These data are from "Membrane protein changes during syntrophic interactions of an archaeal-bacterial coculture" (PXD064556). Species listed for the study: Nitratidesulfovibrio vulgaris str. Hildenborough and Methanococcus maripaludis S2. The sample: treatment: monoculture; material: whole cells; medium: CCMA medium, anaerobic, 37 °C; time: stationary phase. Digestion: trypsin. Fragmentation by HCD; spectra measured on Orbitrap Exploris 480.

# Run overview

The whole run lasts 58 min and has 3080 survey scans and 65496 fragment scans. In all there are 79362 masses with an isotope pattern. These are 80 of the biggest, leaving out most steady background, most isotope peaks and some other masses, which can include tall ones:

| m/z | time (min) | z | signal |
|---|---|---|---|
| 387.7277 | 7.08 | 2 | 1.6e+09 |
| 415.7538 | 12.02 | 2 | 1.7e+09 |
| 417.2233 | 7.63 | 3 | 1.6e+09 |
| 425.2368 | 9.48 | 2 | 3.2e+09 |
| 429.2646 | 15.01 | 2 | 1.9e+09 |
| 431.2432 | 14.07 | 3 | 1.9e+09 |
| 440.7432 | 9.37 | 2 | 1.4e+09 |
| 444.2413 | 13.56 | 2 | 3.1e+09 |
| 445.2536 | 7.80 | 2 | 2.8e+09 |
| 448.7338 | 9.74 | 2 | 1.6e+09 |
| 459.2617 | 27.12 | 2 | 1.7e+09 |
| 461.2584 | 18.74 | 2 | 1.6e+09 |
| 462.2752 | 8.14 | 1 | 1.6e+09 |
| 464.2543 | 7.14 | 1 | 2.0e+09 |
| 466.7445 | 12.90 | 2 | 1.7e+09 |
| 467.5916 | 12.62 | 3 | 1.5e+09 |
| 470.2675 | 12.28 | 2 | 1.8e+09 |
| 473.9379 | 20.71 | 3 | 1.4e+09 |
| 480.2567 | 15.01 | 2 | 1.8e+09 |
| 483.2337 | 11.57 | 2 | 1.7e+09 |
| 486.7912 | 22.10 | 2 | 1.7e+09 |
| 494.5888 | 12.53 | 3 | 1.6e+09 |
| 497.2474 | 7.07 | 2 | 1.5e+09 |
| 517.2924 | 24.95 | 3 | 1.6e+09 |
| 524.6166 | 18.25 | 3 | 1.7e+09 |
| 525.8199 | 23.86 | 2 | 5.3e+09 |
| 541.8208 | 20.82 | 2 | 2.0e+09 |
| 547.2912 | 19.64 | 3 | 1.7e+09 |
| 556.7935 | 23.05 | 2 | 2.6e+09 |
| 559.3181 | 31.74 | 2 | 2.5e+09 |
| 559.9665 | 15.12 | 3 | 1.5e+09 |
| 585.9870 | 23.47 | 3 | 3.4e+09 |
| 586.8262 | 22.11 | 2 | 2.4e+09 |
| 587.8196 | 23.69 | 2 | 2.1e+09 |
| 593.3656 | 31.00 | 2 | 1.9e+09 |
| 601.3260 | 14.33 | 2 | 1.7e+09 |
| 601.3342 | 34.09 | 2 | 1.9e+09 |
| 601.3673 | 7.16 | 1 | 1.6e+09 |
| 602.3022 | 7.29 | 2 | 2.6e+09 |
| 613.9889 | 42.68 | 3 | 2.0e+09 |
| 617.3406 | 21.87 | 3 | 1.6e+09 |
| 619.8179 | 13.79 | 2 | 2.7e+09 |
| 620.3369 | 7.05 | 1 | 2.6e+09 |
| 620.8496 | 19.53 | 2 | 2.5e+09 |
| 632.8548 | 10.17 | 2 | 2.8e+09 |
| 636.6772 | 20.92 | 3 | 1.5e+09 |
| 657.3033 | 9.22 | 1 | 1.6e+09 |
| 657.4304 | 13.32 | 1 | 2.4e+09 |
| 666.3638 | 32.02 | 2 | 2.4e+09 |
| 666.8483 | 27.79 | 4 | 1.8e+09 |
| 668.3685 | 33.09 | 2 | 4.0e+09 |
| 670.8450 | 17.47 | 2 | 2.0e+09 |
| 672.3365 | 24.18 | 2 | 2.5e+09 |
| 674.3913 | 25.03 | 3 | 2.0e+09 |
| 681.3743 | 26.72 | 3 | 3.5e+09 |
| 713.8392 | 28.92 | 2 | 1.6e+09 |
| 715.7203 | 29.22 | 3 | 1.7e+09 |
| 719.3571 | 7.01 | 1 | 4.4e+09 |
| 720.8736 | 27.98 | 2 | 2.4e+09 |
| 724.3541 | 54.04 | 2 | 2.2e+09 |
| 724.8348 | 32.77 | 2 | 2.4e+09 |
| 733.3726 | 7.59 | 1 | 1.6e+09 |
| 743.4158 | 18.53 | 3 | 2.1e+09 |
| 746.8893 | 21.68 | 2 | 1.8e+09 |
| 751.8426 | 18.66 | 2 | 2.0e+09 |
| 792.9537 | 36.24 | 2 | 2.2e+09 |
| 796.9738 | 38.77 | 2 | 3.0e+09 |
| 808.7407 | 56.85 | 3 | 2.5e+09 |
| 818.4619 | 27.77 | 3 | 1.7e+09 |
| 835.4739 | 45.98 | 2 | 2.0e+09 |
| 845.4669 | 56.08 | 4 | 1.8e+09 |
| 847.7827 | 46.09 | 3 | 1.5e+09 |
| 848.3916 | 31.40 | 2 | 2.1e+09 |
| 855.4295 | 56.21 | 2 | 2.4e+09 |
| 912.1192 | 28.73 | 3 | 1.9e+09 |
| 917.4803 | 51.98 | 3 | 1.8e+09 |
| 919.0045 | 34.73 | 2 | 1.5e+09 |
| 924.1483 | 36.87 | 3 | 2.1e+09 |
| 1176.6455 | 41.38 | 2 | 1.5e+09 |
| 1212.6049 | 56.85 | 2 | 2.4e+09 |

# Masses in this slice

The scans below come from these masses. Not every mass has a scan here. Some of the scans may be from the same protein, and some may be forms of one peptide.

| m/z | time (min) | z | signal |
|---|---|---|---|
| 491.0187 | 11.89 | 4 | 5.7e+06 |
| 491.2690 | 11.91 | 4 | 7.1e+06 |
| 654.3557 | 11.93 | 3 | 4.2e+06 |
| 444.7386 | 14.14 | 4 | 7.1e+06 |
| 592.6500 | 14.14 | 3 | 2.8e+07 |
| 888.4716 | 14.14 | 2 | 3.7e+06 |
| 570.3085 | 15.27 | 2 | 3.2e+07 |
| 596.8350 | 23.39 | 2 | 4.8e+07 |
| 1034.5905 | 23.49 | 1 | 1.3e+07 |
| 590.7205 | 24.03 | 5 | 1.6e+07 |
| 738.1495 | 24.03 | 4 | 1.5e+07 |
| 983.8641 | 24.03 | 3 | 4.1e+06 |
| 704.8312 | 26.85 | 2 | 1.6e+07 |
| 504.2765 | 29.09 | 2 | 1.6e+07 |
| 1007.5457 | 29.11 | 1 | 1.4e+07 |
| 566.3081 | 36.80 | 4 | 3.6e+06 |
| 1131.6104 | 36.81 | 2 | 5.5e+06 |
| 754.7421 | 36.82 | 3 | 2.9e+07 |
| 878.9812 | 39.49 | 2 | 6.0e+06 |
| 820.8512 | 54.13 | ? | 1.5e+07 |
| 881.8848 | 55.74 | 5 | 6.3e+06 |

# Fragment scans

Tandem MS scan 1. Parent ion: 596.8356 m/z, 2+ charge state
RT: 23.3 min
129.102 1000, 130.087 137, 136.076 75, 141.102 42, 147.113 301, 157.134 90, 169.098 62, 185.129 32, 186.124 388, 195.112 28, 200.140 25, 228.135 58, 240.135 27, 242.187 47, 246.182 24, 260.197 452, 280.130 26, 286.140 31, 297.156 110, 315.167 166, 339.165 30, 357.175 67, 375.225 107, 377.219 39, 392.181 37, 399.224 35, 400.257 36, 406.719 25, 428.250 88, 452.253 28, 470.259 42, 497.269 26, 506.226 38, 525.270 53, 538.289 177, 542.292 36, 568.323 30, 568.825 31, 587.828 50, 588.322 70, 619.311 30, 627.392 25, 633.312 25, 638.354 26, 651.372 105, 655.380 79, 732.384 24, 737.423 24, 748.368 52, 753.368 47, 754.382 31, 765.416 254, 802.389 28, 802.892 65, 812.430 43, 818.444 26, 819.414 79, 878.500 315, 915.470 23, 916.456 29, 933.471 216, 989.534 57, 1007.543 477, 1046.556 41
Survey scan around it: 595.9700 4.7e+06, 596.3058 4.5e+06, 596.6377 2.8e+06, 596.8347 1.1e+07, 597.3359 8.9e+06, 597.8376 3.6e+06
Ranked matches:
#1 GKELNIYDLK	near certain
Peaks accounted for: y1 147.113, y2 260.197, y3 375.225, y4 538.289, y5 651.372, y6 765.416, y7 878.500, y8 1007.543, y9^2 568.323, b2 186.124, b3 315.167, b4 428.250, b5 542.292, b6 655.380, b7 818.444, b8 933.471, b9 1046.556, y1-H2O 129.102, y1-NH3 130.087, y2-H2O 242.187, y8-H2O 989.534, b2-NH3 169.098, b3-H2O 297.156, b5-NH3 525.270, b6-NH3 638.354, a4 400.257, prec-H2O^2 587.828, prec-NH3^2 588.322, internal-LN-CO 200.140, internal-LN 228.135, internal-ELN-H2O 339.165, internal-ELN 357.175, internal-IYD 392.181, internal-ELNI 470.259, internal-NIYD 506.226, imm. Y 136.076, y9^2 isotope 568.825

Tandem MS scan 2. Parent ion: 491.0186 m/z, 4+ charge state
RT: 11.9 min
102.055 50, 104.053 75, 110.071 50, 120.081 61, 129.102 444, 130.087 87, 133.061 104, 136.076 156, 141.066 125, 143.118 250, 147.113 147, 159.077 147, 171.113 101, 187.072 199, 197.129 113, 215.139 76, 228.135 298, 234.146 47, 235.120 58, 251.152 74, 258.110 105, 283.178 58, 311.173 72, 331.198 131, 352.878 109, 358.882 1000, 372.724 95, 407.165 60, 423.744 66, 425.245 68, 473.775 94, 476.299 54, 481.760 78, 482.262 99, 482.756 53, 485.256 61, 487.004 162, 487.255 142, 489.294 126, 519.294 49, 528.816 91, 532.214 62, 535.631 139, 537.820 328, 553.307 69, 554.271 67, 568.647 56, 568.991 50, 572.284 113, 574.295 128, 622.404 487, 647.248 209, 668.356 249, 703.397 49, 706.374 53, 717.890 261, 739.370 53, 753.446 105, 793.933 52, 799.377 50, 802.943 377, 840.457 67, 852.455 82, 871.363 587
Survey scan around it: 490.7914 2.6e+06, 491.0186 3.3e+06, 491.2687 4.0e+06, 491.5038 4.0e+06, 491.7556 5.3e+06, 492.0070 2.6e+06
Ranked matches:
#1 ADAVGLVTEHKHLEEKGK	near certain
Peaks accounted for: y1 147.113, y6 703.397, y7 840.457, y9^2 553.307, y11^2 668.356, y12^2 717.890, y14^2 802.943, y14^3 535.631, b2 187.072, b3 258.110, y1-H2O 129.102, y1-NH3 130.087, y14-H2O^2 793.933, a2 159.077, internal-AVG 228.135, imm. E 102.055, imm. H 110.071

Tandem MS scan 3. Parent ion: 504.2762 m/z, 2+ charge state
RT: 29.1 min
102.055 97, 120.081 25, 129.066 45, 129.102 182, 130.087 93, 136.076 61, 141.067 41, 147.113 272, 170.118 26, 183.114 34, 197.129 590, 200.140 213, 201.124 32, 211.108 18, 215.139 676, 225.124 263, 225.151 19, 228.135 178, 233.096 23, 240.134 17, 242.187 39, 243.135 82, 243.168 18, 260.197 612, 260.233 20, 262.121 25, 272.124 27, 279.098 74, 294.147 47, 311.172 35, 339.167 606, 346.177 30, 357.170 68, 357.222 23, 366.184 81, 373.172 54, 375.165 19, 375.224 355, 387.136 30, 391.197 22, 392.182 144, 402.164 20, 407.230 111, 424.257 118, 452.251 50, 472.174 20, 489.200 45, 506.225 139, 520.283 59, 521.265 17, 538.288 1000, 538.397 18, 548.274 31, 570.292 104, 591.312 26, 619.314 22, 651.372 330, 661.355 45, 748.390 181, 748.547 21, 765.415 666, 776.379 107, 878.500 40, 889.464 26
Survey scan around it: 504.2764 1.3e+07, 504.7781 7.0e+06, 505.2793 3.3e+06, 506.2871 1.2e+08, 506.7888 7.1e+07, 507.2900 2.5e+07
Compared with scan 1, this peptide measures about 185.12 Da lighter. The peaks in common include scan 1's y1, y2, y3, y4, y5, y6 and y7. Moved by the same mass: scan 1's b4 to 243.135 (b2 here).
Ranked matches:
#1 ELNIYDLK	near certain
Peaks accounted for: y1 147.113, y2 260.197, y3 375.224, y4 538.288, y5 651.372, y6 765.415, y7 878.500, b2 243.135, y1-H2O 129.102, y1-NH3 130.087, y2-H2O 242.187, y2-NH3 243.168, y4-H2O 520.283, y4-NH3 521.265, y6-NH3 748.390, b2-H2O 225.124, b3-H2O 339.167, b4-H2O 452.251, a1 102.055, a2 215.139, internal-LN-CO 200.140, internal-LN 228.135, internal-YD 279.098, internal-NIY 391.197, internal-IYD 392.182, internal-NIYD 506.225, imm. Y 136.076

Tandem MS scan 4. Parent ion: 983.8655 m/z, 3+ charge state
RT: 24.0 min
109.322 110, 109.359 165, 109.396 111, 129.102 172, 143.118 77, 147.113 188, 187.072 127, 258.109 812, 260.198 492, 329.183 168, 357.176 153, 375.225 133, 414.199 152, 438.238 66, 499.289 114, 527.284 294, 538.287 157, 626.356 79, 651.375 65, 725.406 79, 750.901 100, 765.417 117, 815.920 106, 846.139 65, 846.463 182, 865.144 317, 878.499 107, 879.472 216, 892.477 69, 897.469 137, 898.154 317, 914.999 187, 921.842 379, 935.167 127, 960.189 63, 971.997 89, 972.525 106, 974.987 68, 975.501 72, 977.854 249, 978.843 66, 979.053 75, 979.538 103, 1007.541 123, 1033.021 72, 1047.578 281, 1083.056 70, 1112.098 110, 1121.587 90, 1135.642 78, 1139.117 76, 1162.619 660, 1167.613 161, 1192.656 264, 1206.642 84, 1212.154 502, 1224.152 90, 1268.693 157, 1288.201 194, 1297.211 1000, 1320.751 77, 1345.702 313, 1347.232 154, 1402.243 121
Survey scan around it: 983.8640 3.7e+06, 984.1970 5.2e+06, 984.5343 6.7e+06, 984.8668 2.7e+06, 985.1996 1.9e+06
Relative to scan 2, this peptide measures about 988.53 Da heavier. Recurring here: scan 2's b2, b3 and y1. Shifted by that mass, divided by the ion's charge: scan 2's y9^2 to 1047.578 (y17^2 here), y11^2 to 1162.619 (y19^2 here), y12^2 to 1212.154 (y20^2 here), y14^2 to 1297.211 (y22^2 here).
Ranked matches:
#1 ADAVGLVTEHKHLEEKGKELNIYDLK	near certain
Peaks accounted for: y1 147.113, y2 260.198, y3 375.225, y4 538.287, y5 651.375, y6 765.417, y7 878.499, y8 1007.541, y9 1135.642, y10 1192.656, y11 1320.751, y12^2 725.406, y14^2 846.463, y15^2 914.999, y16^2 979.053, y17^2 1047.578, y18^2 1112.098, y19^2 1162.619, y20^2 1212.154, y21^2 1268.693, y22^2 1297.211, y24^3 921.842, y25^3 960.189, b2 187.072, b3 258.109, b4 357.176, b5 414.199, b6 527.284, b7 626.356, b11 1121.587, b14^2 750.901, b16^2 879.472, b22^2 1206.642, b23^2 1288.201, b24^2 1345.702, b25^2 1402.243, y1-H2O 129.102, b10-H2O 975.501, a4 329.183, a6 499.289, prec-H2O^3 977.854

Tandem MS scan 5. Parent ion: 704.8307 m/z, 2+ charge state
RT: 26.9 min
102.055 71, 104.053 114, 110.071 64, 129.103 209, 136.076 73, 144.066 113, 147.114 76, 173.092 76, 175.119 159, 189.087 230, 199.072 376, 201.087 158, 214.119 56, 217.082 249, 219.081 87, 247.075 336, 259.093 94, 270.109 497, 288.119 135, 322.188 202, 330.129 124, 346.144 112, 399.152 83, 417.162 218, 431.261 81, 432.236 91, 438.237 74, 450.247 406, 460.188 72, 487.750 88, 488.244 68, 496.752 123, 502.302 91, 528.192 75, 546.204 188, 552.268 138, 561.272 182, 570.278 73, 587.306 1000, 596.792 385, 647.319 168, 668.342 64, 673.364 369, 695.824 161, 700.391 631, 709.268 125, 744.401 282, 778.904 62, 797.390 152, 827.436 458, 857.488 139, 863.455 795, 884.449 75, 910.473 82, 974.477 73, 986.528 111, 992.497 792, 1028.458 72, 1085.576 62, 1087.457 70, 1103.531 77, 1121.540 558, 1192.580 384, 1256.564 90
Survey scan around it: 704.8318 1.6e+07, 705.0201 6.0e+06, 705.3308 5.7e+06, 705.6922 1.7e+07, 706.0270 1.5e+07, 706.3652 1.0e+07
Ranked matches:
#1 DTAEEYLHQFR	near certain
Peaks accounted for: y1 175.119, y2 322.188, y3 450.247, y4 587.306, y5 700.391, y6 863.455, y6^2 432.236, y7 992.497, y7^2 496.752, y8 1121.540, y8^2 561.272, y9 1192.580, y9^2 596.792, y10^2 647.319, b2 217.082, b3 288.119, b4 417.162, b5 546.204, b6 709.268, y4-NH3 570.278, y7-H2O^2 487.750, y7-NH3^2 488.244, y8-H2O 1103.531, y8-H2O^2 552.268, b2-H2O 199.072, b3-H2O 270.109, b4-H2O 399.152, b5-H2O 528.192, a2 189.087, prec-H2O^2 695.824, internal-TA 173.092, internal-AE 201.087, internal-EE 259.093, internal-AEE 330.129, imm. E 102.055, imm. H 110.071, imm. Y 136.076
Likely also present: MDVNPPDKMVELAGNAGQVK (3+), giving y1 147.114, b2 247.075, b3 346.144, y4 431.261, b4 460.188, y5 502.302, y7 673.364, y8 744.401, y9 857.488, y10 986.528, b9 1028.458, b11 1256.564

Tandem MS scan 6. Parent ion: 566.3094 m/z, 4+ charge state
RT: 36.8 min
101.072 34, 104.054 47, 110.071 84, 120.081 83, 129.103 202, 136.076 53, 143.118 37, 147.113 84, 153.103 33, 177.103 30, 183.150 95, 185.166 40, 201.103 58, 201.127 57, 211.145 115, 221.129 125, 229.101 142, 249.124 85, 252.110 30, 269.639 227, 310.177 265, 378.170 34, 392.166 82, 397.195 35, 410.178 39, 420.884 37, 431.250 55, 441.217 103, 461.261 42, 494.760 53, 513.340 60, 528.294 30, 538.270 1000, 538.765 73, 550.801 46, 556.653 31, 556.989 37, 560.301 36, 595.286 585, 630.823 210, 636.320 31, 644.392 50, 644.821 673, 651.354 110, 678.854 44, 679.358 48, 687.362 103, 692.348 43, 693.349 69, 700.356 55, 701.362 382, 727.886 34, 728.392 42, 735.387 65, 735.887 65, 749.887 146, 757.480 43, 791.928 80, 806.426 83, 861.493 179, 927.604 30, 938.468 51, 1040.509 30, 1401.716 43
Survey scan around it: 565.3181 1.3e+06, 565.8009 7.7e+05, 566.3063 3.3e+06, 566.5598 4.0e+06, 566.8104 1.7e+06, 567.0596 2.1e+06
Ranked matches:
#1 TFEKDAFVHNVIPLIPMYK	near certain
Peaks accounted for: y1 147.113, y2 310.177, y3 441.217, y4 538.270, y4^2 269.639, y5 651.354, y7 861.493, y7^2 431.250, b2 249.124, b3 378.170, b8 938.468, b10^2 595.286, b10^3 397.195, b11^2 644.821, b12 1401.716, b12^2 701.362, b13^2 749.887, b14^2 806.426, y1-H2O 129.103, a2 221.129, internal-IP-CO 183.150, internal-IP 211.145, internal-PM 229.101, internal-HN 252.110, internal-PMY 392.166, imm. M 104.054, imm. H 110.071, imm. F 120.081, imm. Y 136.076

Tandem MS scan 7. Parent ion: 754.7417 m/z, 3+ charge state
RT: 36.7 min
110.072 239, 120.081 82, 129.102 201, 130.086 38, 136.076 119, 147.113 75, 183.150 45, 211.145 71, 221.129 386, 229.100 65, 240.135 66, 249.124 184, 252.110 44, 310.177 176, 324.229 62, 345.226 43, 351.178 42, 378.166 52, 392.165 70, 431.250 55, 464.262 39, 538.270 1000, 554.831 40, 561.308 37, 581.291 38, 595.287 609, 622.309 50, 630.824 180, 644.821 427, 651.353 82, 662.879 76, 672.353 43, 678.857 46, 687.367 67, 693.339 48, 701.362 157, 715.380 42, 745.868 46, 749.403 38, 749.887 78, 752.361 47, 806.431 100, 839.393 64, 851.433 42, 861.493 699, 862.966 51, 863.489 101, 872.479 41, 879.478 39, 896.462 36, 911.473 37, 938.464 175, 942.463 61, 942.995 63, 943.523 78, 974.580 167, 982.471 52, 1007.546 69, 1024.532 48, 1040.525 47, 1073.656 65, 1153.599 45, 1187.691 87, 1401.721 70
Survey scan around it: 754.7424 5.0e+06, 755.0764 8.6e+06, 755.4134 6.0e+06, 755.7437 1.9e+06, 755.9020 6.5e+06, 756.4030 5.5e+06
The same neutral mass as scan 6, in a different charge state and at about the same time. Recurring here: scan 6's b13^2, b14^2, y1, y2, y4, y5, y7 and y7^2.
Ranked matches:
#1 TFEKDAFVHNVIPLIPMYK	near certain
Peaks accounted for: y1 147.113, y2 310.177, y4 538.270, y5 651.353, y7 861.493, y7^2 431.250, y8 974.580, y9 1073.656, y10 1187.691, y11^2 662.879, y17^2 1007.546, b2 249.124, b3 378.166, b7 839.393, b8 938.464, b10^2 595.287, b11^2 644.821, b12 1401.721, b12^2 701.362, b13^2 749.887, b14^2 806.431, b15^2 862.966, y1-H2O 129.102, y1-NH3 130.086, a2 221.129, internal-IP-CO 183.150, internal-IP 211.145, internal-PM 229.100, internal-HN 252.110, internal-IPL 324.229, internal-VHN 351.178, internal-PMY 392.165, internal-HNVI 464.262, imm. H 110.072, imm. F 120.081, imm. Y 136.076

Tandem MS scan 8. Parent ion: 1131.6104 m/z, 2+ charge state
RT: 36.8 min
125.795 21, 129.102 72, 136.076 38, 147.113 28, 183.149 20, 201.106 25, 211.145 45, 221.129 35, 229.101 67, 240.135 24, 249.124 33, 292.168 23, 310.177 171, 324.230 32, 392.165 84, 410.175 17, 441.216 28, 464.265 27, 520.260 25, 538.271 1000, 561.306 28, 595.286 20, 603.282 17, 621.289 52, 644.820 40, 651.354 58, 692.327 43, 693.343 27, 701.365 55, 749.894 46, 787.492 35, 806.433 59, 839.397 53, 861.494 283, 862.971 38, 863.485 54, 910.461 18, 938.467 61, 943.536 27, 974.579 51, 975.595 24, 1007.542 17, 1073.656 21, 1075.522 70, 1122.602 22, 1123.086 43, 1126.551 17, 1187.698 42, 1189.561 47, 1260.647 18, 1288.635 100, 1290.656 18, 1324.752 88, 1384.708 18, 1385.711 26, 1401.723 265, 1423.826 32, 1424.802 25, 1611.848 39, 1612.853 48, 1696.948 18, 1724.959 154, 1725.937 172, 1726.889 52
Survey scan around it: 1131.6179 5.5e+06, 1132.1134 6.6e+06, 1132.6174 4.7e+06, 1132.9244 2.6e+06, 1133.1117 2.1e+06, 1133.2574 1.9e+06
The same neutral mass as scan 6, in a different charge state and at about the same time. The peaks in common include that scan's b13^2, b14^2, y1, y2, y3, y4, y5 and y7.
Ranked matches:
#1 TFEKDAFVHNVIPLIPMYK	near certain
Peaks accounted for: y1 147.113, y2 310.177, y3 441.216, y4 538.271, y5 651.354, y7 861.494, y8 974.579, y9 1073.656, y10 1187.698, y11 1324.752, y12 1423.826, y17^2 1007.542, b2 249.124, b5 621.289, b6 692.327, b7 839.397, b8 938.467, b9 1075.522, b10 1189.561, b10^2 595.286, b11 1288.635, b11^2 644.820, b12 1401.723, b12^2 701.365, b13^2 749.894, b14 1611.848, b14^2 806.433, b15 1724.959, b15^2 862.971, y1-H2O 129.102, y2-H2O 292.168, y4-H2O 520.260, b5-H2O 603.282, b12-NH3 1384.708, a2 221.129, a11 1260.647, a15 1696.948, prec-H2O^2 1122.602, prec-NH3^2 1123.086, internal-IP-CO 183.149, internal-PM-CO 201.106, internal-IP 211.145, internal-PM 229.101, internal-IPL 324.230, internal-PMY 392.165, internal-HNVI 464.265, imm. Y 136.076, b12-NH3 isotope 1385.711, b14 isotope 1612.853

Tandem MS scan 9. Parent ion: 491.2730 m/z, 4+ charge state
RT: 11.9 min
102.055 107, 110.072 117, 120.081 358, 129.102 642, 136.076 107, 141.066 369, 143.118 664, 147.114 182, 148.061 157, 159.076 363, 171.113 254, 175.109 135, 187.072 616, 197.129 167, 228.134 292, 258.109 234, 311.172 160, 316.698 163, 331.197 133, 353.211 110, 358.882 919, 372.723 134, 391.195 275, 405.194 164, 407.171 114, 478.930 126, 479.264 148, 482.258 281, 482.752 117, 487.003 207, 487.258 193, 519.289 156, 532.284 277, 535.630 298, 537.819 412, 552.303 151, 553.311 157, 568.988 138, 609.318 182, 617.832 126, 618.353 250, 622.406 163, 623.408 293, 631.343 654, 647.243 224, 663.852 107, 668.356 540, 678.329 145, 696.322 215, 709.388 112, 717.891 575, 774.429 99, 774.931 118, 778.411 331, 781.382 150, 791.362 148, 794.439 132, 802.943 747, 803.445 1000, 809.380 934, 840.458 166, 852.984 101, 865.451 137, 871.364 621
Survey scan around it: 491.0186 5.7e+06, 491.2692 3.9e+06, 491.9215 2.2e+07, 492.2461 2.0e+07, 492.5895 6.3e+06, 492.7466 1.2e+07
Ranked matches:
#1 ADAVGLVTEHKHLEEKGK picked at isotope +1	near certain
Peaks accounted for: y1 147.114, y7 840.458, y9^2 553.311, y10^2 617.832, y11^2 668.356, y12^2 717.891, y12^3 478.930, y13^2 774.429, y14^2 802.943, y14^3 535.630, b2 187.072, b3 258.109, y1-H2O 129.102, y10-NH3^2 609.318, b8-H2O 709.388, b11-H2O^2 552.303, a2 159.076, internal-AVG 228.134, imm. E 102.055, imm. H 110.072, y12^3 isotope 479.264, y13^2 isotope 774.931, y14^2 isotope 803.445

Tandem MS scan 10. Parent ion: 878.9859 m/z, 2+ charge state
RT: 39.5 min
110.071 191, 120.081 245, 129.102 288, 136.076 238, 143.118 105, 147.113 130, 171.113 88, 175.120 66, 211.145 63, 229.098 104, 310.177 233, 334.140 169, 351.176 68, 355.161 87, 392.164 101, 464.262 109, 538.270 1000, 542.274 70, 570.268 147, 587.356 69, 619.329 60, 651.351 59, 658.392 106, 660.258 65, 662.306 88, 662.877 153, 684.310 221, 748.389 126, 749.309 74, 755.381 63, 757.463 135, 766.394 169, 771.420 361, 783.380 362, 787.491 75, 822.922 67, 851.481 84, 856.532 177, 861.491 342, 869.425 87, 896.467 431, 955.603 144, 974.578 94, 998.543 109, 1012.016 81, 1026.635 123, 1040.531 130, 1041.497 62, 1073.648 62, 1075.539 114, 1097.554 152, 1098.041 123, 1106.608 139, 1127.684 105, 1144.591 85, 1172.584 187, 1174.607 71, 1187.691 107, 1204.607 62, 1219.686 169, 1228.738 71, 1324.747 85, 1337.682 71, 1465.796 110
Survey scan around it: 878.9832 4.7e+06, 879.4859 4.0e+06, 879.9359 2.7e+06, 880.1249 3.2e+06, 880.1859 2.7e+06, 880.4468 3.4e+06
Compared with scan 7, the neutral mass is about 505.25 Da lighter. The peaks in common include scan 7's y2, y4, y5, y7, y8, y9, y10 and y11^2. Shifted by that mass: scan 7's b7 to 334.140 (b3 here), b12 to 896.467 (b8 here).
Ranked matches:
#1 DAFVHNVIPLIPMYK	very likely
Peaks accounted for: y1 147.113, y2 310.177, y4 538.270, y5 651.351, y7 861.491, y8 974.578, y9 1073.648, y10 1187.691, y11 1324.747, y11^2 662.877, b3 334.140, b5 570.268, b6 684.310, b7 783.380, b8 896.467, b10 1106.608, b11 1219.686, y1-H2O 129.102, a5 542.274, a7 755.381, internal-IP 211.145, internal-VHN 351.176, internal-PMY 392.164, internal-HNVI 464.262, imm. H 110.071, imm. F 120.081, imm. Y 136.076

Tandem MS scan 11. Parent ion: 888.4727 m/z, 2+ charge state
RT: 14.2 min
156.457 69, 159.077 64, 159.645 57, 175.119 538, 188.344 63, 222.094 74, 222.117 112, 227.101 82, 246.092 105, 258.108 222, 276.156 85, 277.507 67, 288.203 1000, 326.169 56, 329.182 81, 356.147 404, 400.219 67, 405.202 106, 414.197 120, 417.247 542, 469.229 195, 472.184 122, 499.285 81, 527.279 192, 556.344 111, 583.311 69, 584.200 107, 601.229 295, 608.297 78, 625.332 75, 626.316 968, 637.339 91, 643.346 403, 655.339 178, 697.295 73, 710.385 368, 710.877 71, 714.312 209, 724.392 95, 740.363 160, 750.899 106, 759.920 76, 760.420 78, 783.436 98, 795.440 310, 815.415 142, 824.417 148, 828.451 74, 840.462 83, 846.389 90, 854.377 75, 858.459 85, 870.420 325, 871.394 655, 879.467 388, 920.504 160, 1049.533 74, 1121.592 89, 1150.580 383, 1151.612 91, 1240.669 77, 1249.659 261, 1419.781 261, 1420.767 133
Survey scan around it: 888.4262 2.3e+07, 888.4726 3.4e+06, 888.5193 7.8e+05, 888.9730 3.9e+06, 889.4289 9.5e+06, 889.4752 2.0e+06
Against scan 2, this peptide measures about 185.11 Da lighter. Shared peaks include scan 2's b3. Shifted by that mass, divided by the ion's charge: scan 2's y7 to 655.339 (y5 here), y12^2 to 625.332 (y10^2 here), y14^2 to 710.385 (y12^2 here).
Ranked matches:
#1 ADAVGLVTEHKHLEEK	near certain
Peaks accounted for: y2 276.156, y3 405.202, y5 655.339, y6 783.436, y7 920.504, y8 1049.533, y9 1150.580, y10 1249.659, y10^2 625.332, y12 1419.781, y12^2 710.385, y13^2 759.920, y14^2 795.440, b3 258.108, b5 414.197, b6 527.279, b11 1121.592, b14^2 750.899, b15^2 815.415, y5-H2O 637.339, a2 159.077, a6 499.285, prec-H2O^2 879.467, y13^2 isotope 760.420

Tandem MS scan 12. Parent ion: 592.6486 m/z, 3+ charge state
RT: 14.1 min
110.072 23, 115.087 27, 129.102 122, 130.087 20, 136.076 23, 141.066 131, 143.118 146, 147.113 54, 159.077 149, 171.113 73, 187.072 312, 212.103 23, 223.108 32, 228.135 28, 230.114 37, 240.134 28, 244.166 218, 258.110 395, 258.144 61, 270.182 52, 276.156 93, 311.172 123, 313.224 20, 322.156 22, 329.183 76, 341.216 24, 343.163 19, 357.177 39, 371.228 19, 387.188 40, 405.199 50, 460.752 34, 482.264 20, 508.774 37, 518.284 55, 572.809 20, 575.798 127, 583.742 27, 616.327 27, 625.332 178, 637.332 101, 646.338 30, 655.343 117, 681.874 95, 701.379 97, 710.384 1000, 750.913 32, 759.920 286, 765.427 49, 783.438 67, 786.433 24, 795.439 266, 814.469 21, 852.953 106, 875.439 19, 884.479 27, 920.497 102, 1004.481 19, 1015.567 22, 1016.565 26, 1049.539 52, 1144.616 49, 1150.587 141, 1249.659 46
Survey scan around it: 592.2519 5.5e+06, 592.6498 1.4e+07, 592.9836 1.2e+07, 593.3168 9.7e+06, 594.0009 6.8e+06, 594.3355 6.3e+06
The same neutral mass as scan 11, in a different charge state and at about the same time. Recurring here: scan 11's y7, y8, y9, y10, y10^2, y12^2, y13^2 and y14^2.
Ranked matches:
#1 ADAVGLVTEHKHLEEK	near certain
Peaks accounted for: y1 147.113, y2 276.156, y3 405.199, y4 518.284, y5 655.343, y6 783.438, y7 920.497, y7^2 460.752, y8 1049.539, y9 1150.587, y9^2 575.798, y10 1249.659, y10^2 625.332, y11^2 681.874, y12^2 710.384, y13^2 759.920, y14^2 795.439, y15^2 852.953, b2 187.072, b3 258.110, b4 357.177, y1-H2O 129.102, y1-NH3 130.087, y2-H2O 258.144, y3-H2O 387.188, y5-H2O 637.332, y6-H2O 765.427, y10-H2O^2 616.327, y12-H2O^2 701.379, y13-H2O^2 750.913, y14-H2O^2 786.433, a2 159.077, a3 230.114, a4 329.183, internal-AV-CO 143.118, internal-AV 171.113, internal-AVG 228.135, internal-VGL 270.182, internal-DAVG 343.163, internal-GLVT 371.228, imm. H 110.072

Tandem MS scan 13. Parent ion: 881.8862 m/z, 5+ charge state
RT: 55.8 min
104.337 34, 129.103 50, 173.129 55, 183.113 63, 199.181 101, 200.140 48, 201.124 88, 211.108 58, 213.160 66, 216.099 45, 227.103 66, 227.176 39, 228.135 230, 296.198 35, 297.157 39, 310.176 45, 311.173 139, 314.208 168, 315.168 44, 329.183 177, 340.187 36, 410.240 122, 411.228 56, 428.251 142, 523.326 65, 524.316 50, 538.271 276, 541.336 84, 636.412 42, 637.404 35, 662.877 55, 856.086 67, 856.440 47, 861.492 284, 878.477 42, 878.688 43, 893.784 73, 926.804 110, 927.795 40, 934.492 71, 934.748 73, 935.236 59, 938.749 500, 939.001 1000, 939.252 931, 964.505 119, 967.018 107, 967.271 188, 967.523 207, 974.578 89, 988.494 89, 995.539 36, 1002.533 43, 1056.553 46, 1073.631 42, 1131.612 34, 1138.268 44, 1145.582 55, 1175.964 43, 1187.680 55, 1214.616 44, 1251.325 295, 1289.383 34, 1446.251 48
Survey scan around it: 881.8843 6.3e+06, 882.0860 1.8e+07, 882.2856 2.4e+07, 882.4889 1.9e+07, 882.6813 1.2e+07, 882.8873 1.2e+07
Relative to scan 6, this peptide measures about 2143.19 Da heavier. Recurring here: scan 6's y2, y4 and y7.
Ranked matches:
#1 INTVLIPEINMDHIVEIAKTFEKDAFVHNVIPLIPMYK	very likely
Peaks accounted for: y2 310.176, y4 538.271, y7 861.492, y8 974.578, y10 1187.680, y11^2 662.877, y19^2 1131.612, y29^3 1138.268, y30^3 1175.964, y32^3 1251.325, b2 228.135, b3 329.183, b4 428.251, b5 541.336, y1-H2O 129.103, b2-NH3 211.108, b3-H2O 311.173, b4-H2O 410.240, b4-NH3 411.228, b5-H2O 523.326, b6-H2O 636.412, a2 200.140, prec-NH3^5 878.477, internal-TVL-H2O 296.198, internal-NTV-H2O 297.157, internal-TVL 314.208, internal-NTV 315.168, internal-IPE 340.187

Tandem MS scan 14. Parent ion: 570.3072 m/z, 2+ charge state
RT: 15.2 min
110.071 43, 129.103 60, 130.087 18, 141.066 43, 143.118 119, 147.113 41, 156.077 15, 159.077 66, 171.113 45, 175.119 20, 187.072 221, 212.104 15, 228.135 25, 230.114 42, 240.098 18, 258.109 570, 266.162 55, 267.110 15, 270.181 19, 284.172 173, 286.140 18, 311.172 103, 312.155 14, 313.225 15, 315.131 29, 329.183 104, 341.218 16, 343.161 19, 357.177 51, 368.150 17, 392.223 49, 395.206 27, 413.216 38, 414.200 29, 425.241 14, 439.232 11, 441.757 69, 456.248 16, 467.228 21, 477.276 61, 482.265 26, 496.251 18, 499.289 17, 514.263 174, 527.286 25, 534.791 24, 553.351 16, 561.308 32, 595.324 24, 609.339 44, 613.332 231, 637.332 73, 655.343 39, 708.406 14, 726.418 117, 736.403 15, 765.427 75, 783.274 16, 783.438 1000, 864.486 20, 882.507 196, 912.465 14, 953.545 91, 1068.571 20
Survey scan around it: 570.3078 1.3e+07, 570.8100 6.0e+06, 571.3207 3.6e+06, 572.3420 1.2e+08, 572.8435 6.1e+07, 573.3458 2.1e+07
Relative to scan 12, the neutral mass is about 636.32 Da lighter. The peaks in common include scan 12's b2, b3, b4 and y1. Shifted by that mass, divided by the ion's charge: scan 12's y7 to 284.172 (y2 here), y8 to 413.216 (y3 here), y9 to 514.263 (y4 here), y10 to 613.332 (y5 here), y12^2 to 392.223 (y7^2 here).
Ranked matches:
#1 ADAVGLVTEHK	near certain
Peaks accounted for: y1 147.113, y2 284.172, y3 413.216, y4 514.263, y5 613.332, y6 726.418, y7 783.438, y7^2 392.223, y8 882.507, y8^2 441.757, y9 953.545, y9^2 477.276, y10 1068.571, y10^2 534.791, b2 187.072, b3 258.109, b4 357.177, b5 414.200, b6 527.286, y1-H2O 129.103, y1-NH3 130.087, y2-H2O 266.162, y3-H2O 395.206, y4-H2O 496.251, y5-H2O 595.324, y6-H2O 708.406, y7-H2O 765.427, b3-H2O 240.098, a2 159.077, a3 230.114, a4 329.183, a6 499.289, prec-H2O^2 561.308, internal-AV-CO 143.118, internal-AV 171.113, internal-AVG 228.135, internal-EH 267.110, internal-VGL 270.181, internal-DAV 286.140, internal-AVGL 341.218, internal-DAVG 343.161, internal-VTEH 467.228, imm. H 110.071

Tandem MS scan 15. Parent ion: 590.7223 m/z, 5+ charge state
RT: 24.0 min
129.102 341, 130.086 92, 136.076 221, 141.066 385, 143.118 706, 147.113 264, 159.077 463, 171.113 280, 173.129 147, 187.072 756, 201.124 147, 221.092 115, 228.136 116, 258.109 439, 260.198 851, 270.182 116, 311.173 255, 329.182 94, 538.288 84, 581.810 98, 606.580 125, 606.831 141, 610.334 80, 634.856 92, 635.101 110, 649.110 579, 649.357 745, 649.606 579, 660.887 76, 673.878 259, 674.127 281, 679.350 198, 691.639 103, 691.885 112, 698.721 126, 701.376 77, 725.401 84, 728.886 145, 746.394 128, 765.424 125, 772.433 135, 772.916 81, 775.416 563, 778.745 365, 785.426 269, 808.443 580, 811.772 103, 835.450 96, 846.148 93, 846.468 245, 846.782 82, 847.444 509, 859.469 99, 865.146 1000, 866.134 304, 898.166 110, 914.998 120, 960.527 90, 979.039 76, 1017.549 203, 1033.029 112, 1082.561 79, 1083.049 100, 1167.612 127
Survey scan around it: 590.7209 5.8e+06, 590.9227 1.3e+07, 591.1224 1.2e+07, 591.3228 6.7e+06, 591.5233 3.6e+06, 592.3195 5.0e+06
The same neutral mass as scan 4, at another charge and at about the same time. Shared peaks include scan 4's y1, y2, y4, y6, y12^2, y14^2, y15^2 and y16^2.
Ranked matches:
#1 ADAVGLVTEHKHLEEKGKELNIYDLK	near certain
Peaks accounted for: y1 147.113, y2 260.198, y4 538.288, y6 765.424, y11^2 660.887, y12^2 725.401, y14^2 846.468, y15^2 914.998, y15^3 610.334, y16^2 979.039, y17^3 698.721, y19^3 775.416, y20^3 808.443, y22^3 865.146, y23^3 898.166, b2 187.072, b3 258.109, y1-H2O 129.102, y1-NH3 130.086, a2 159.077, internal-AV-CO 143.118, internal-AV 171.113, internal-VT-CO 173.129, internal-VT 201.124, internal-LN 228.136, internal-VGL 270.182, imm. Y 136.076

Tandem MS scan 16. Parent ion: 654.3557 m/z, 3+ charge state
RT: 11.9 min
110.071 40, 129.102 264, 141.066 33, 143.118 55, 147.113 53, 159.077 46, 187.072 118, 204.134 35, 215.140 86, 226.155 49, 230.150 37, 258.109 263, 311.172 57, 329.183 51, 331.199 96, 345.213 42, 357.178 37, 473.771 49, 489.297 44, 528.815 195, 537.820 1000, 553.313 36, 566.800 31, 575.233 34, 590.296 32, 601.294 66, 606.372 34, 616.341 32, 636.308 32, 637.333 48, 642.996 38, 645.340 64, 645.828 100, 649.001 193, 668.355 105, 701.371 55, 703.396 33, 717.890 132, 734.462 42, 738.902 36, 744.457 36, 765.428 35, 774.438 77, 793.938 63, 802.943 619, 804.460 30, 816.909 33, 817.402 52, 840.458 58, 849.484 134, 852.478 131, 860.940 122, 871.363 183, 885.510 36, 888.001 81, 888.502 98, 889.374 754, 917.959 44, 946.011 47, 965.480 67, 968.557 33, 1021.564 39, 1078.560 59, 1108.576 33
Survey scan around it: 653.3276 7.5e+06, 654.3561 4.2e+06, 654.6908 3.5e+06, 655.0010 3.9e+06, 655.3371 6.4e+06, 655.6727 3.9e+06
Same neutral mass as scan 2, in a different charge state and at about the same time. The peaks in common include scan 2's b3, y1, y6, y7, y9^2, y11^2, y12^2 and y14^2.
Ranked matches:
#1 ADAVGLVTEHKHLEEKGK	near certain
Peaks accounted for: y1 147.113, y2 204.134, y6 703.396, y7 840.458, y8 968.557, y9^2 553.313, y11^2 668.355, y12^2 717.890, y13^2 774.438, y14^2 802.943, y15^2 852.478, y16^2 888.001, b2 187.072, b3 258.109, b4 357.178, y1-H2O 129.102, y13-H2O^2 765.428, y14-H2O^2 793.938, a2 159.077, a4 329.183, imm. H 110.071, y16^2 isotope 888.502
Likely also present: ELDEMRDPKDKFKPSK (3+), giving y3 331.199, y6 734.462, y7 849.484, b7 889.374

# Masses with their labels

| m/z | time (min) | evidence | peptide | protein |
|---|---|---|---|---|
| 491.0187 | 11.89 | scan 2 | ADAVGLVTEHKHLEEKGK | FeMo cofactor biosynthesis protein NifB (Q6LZH0) |
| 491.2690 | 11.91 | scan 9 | ADAVGLVTEHKHLEEKGK picked at isotope +1 | FeMo cofactor biosynthesis protein NifB (Q6LZH0) |
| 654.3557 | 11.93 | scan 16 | ADAVGLVTEHKHLEEKGK | FeMo cofactor biosynthesis protein NifB (Q6LZH0) |
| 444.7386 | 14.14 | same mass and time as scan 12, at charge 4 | ADAVGLVTEHKHLEEK | FeMo cofactor biosynthesis protein NifB (Q6LZH0) |
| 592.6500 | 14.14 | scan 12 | ADAVGLVTEHKHLEEK | FeMo cofactor biosynthesis protein NifB (Q6LZH0) |
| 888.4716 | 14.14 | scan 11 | ADAVGLVTEHKHLEEK | FeMo cofactor biosynthesis protein NifB (Q6LZH0) |
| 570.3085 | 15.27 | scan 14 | ADAVGLVTEHK | FeMo cofactor biosynthesis protein NifB (Q6LZH0) |
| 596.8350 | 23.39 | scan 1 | GKELNIYDLK | FeMo cofactor biosynthesis protein NifB (Q6LZH0) |
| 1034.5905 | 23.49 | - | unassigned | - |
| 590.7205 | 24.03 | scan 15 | ADAVGLVTEHKHLEEKGKELNIYDLK | FeMo cofactor biosynthesis protein NifB (Q6LZH0) |
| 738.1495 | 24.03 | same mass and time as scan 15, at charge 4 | ADAVGLVTEHKHLEEKGKELNIYDLK | FeMo cofactor biosynthesis protein NifB (Q6LZH0) |
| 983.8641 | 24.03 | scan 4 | ADAVGLVTEHKHLEEKGKELNIYDLK | FeMo cofactor biosynthesis protein NifB (Q6LZH0) |
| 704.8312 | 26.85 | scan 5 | DTAEEYLHQFR | FeMo cofactor biosynthesis protein NifB (Q6LZH0) |
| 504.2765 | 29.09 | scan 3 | ELNIYDLK | FeMo cofactor biosynthesis protein NifB (Q6LZH0) |
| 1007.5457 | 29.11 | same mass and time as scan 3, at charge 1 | ELNIYDLK | FeMo cofactor biosynthesis protein NifB (Q6LZH0) |
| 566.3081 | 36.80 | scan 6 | TFEKDAFVHNVIPLIPMYK | FeMo cofactor biosynthesis protein NifB (Q6LZH0) |
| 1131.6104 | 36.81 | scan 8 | TFEKDAFVHNVIPLIPMYK | FeMo cofactor biosynthesis protein NifB (Q6LZH0) |
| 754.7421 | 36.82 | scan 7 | TFEKDAFVHNVIPLIPMYK | FeMo cofactor biosynthesis protein NifB (Q6LZH0) |
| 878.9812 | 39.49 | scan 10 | DAFVHNVIPLIPMYK | FeMo cofactor biosynthesis protein NifB (Q6LZH0) |
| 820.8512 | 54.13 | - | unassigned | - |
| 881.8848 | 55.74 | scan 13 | INTVLIPEINMDHIVEIAKTFEKDAFVHNVIPLIPMYK | FeMo cofactor biosynthesis protein NifB (Q6LZH0) |

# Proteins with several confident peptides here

- Scans 1, 2, 3, 4, 5, 6, 7, 8, 9, 10, 11, 12, 13, 14, 15 and 16: 10 peptides of FeMo cofactor biosynthesis protein NifB (MMP0658, Q6LZH0). These scans cover residues 197-234, 251-261 and 268-293 of its 297 residues.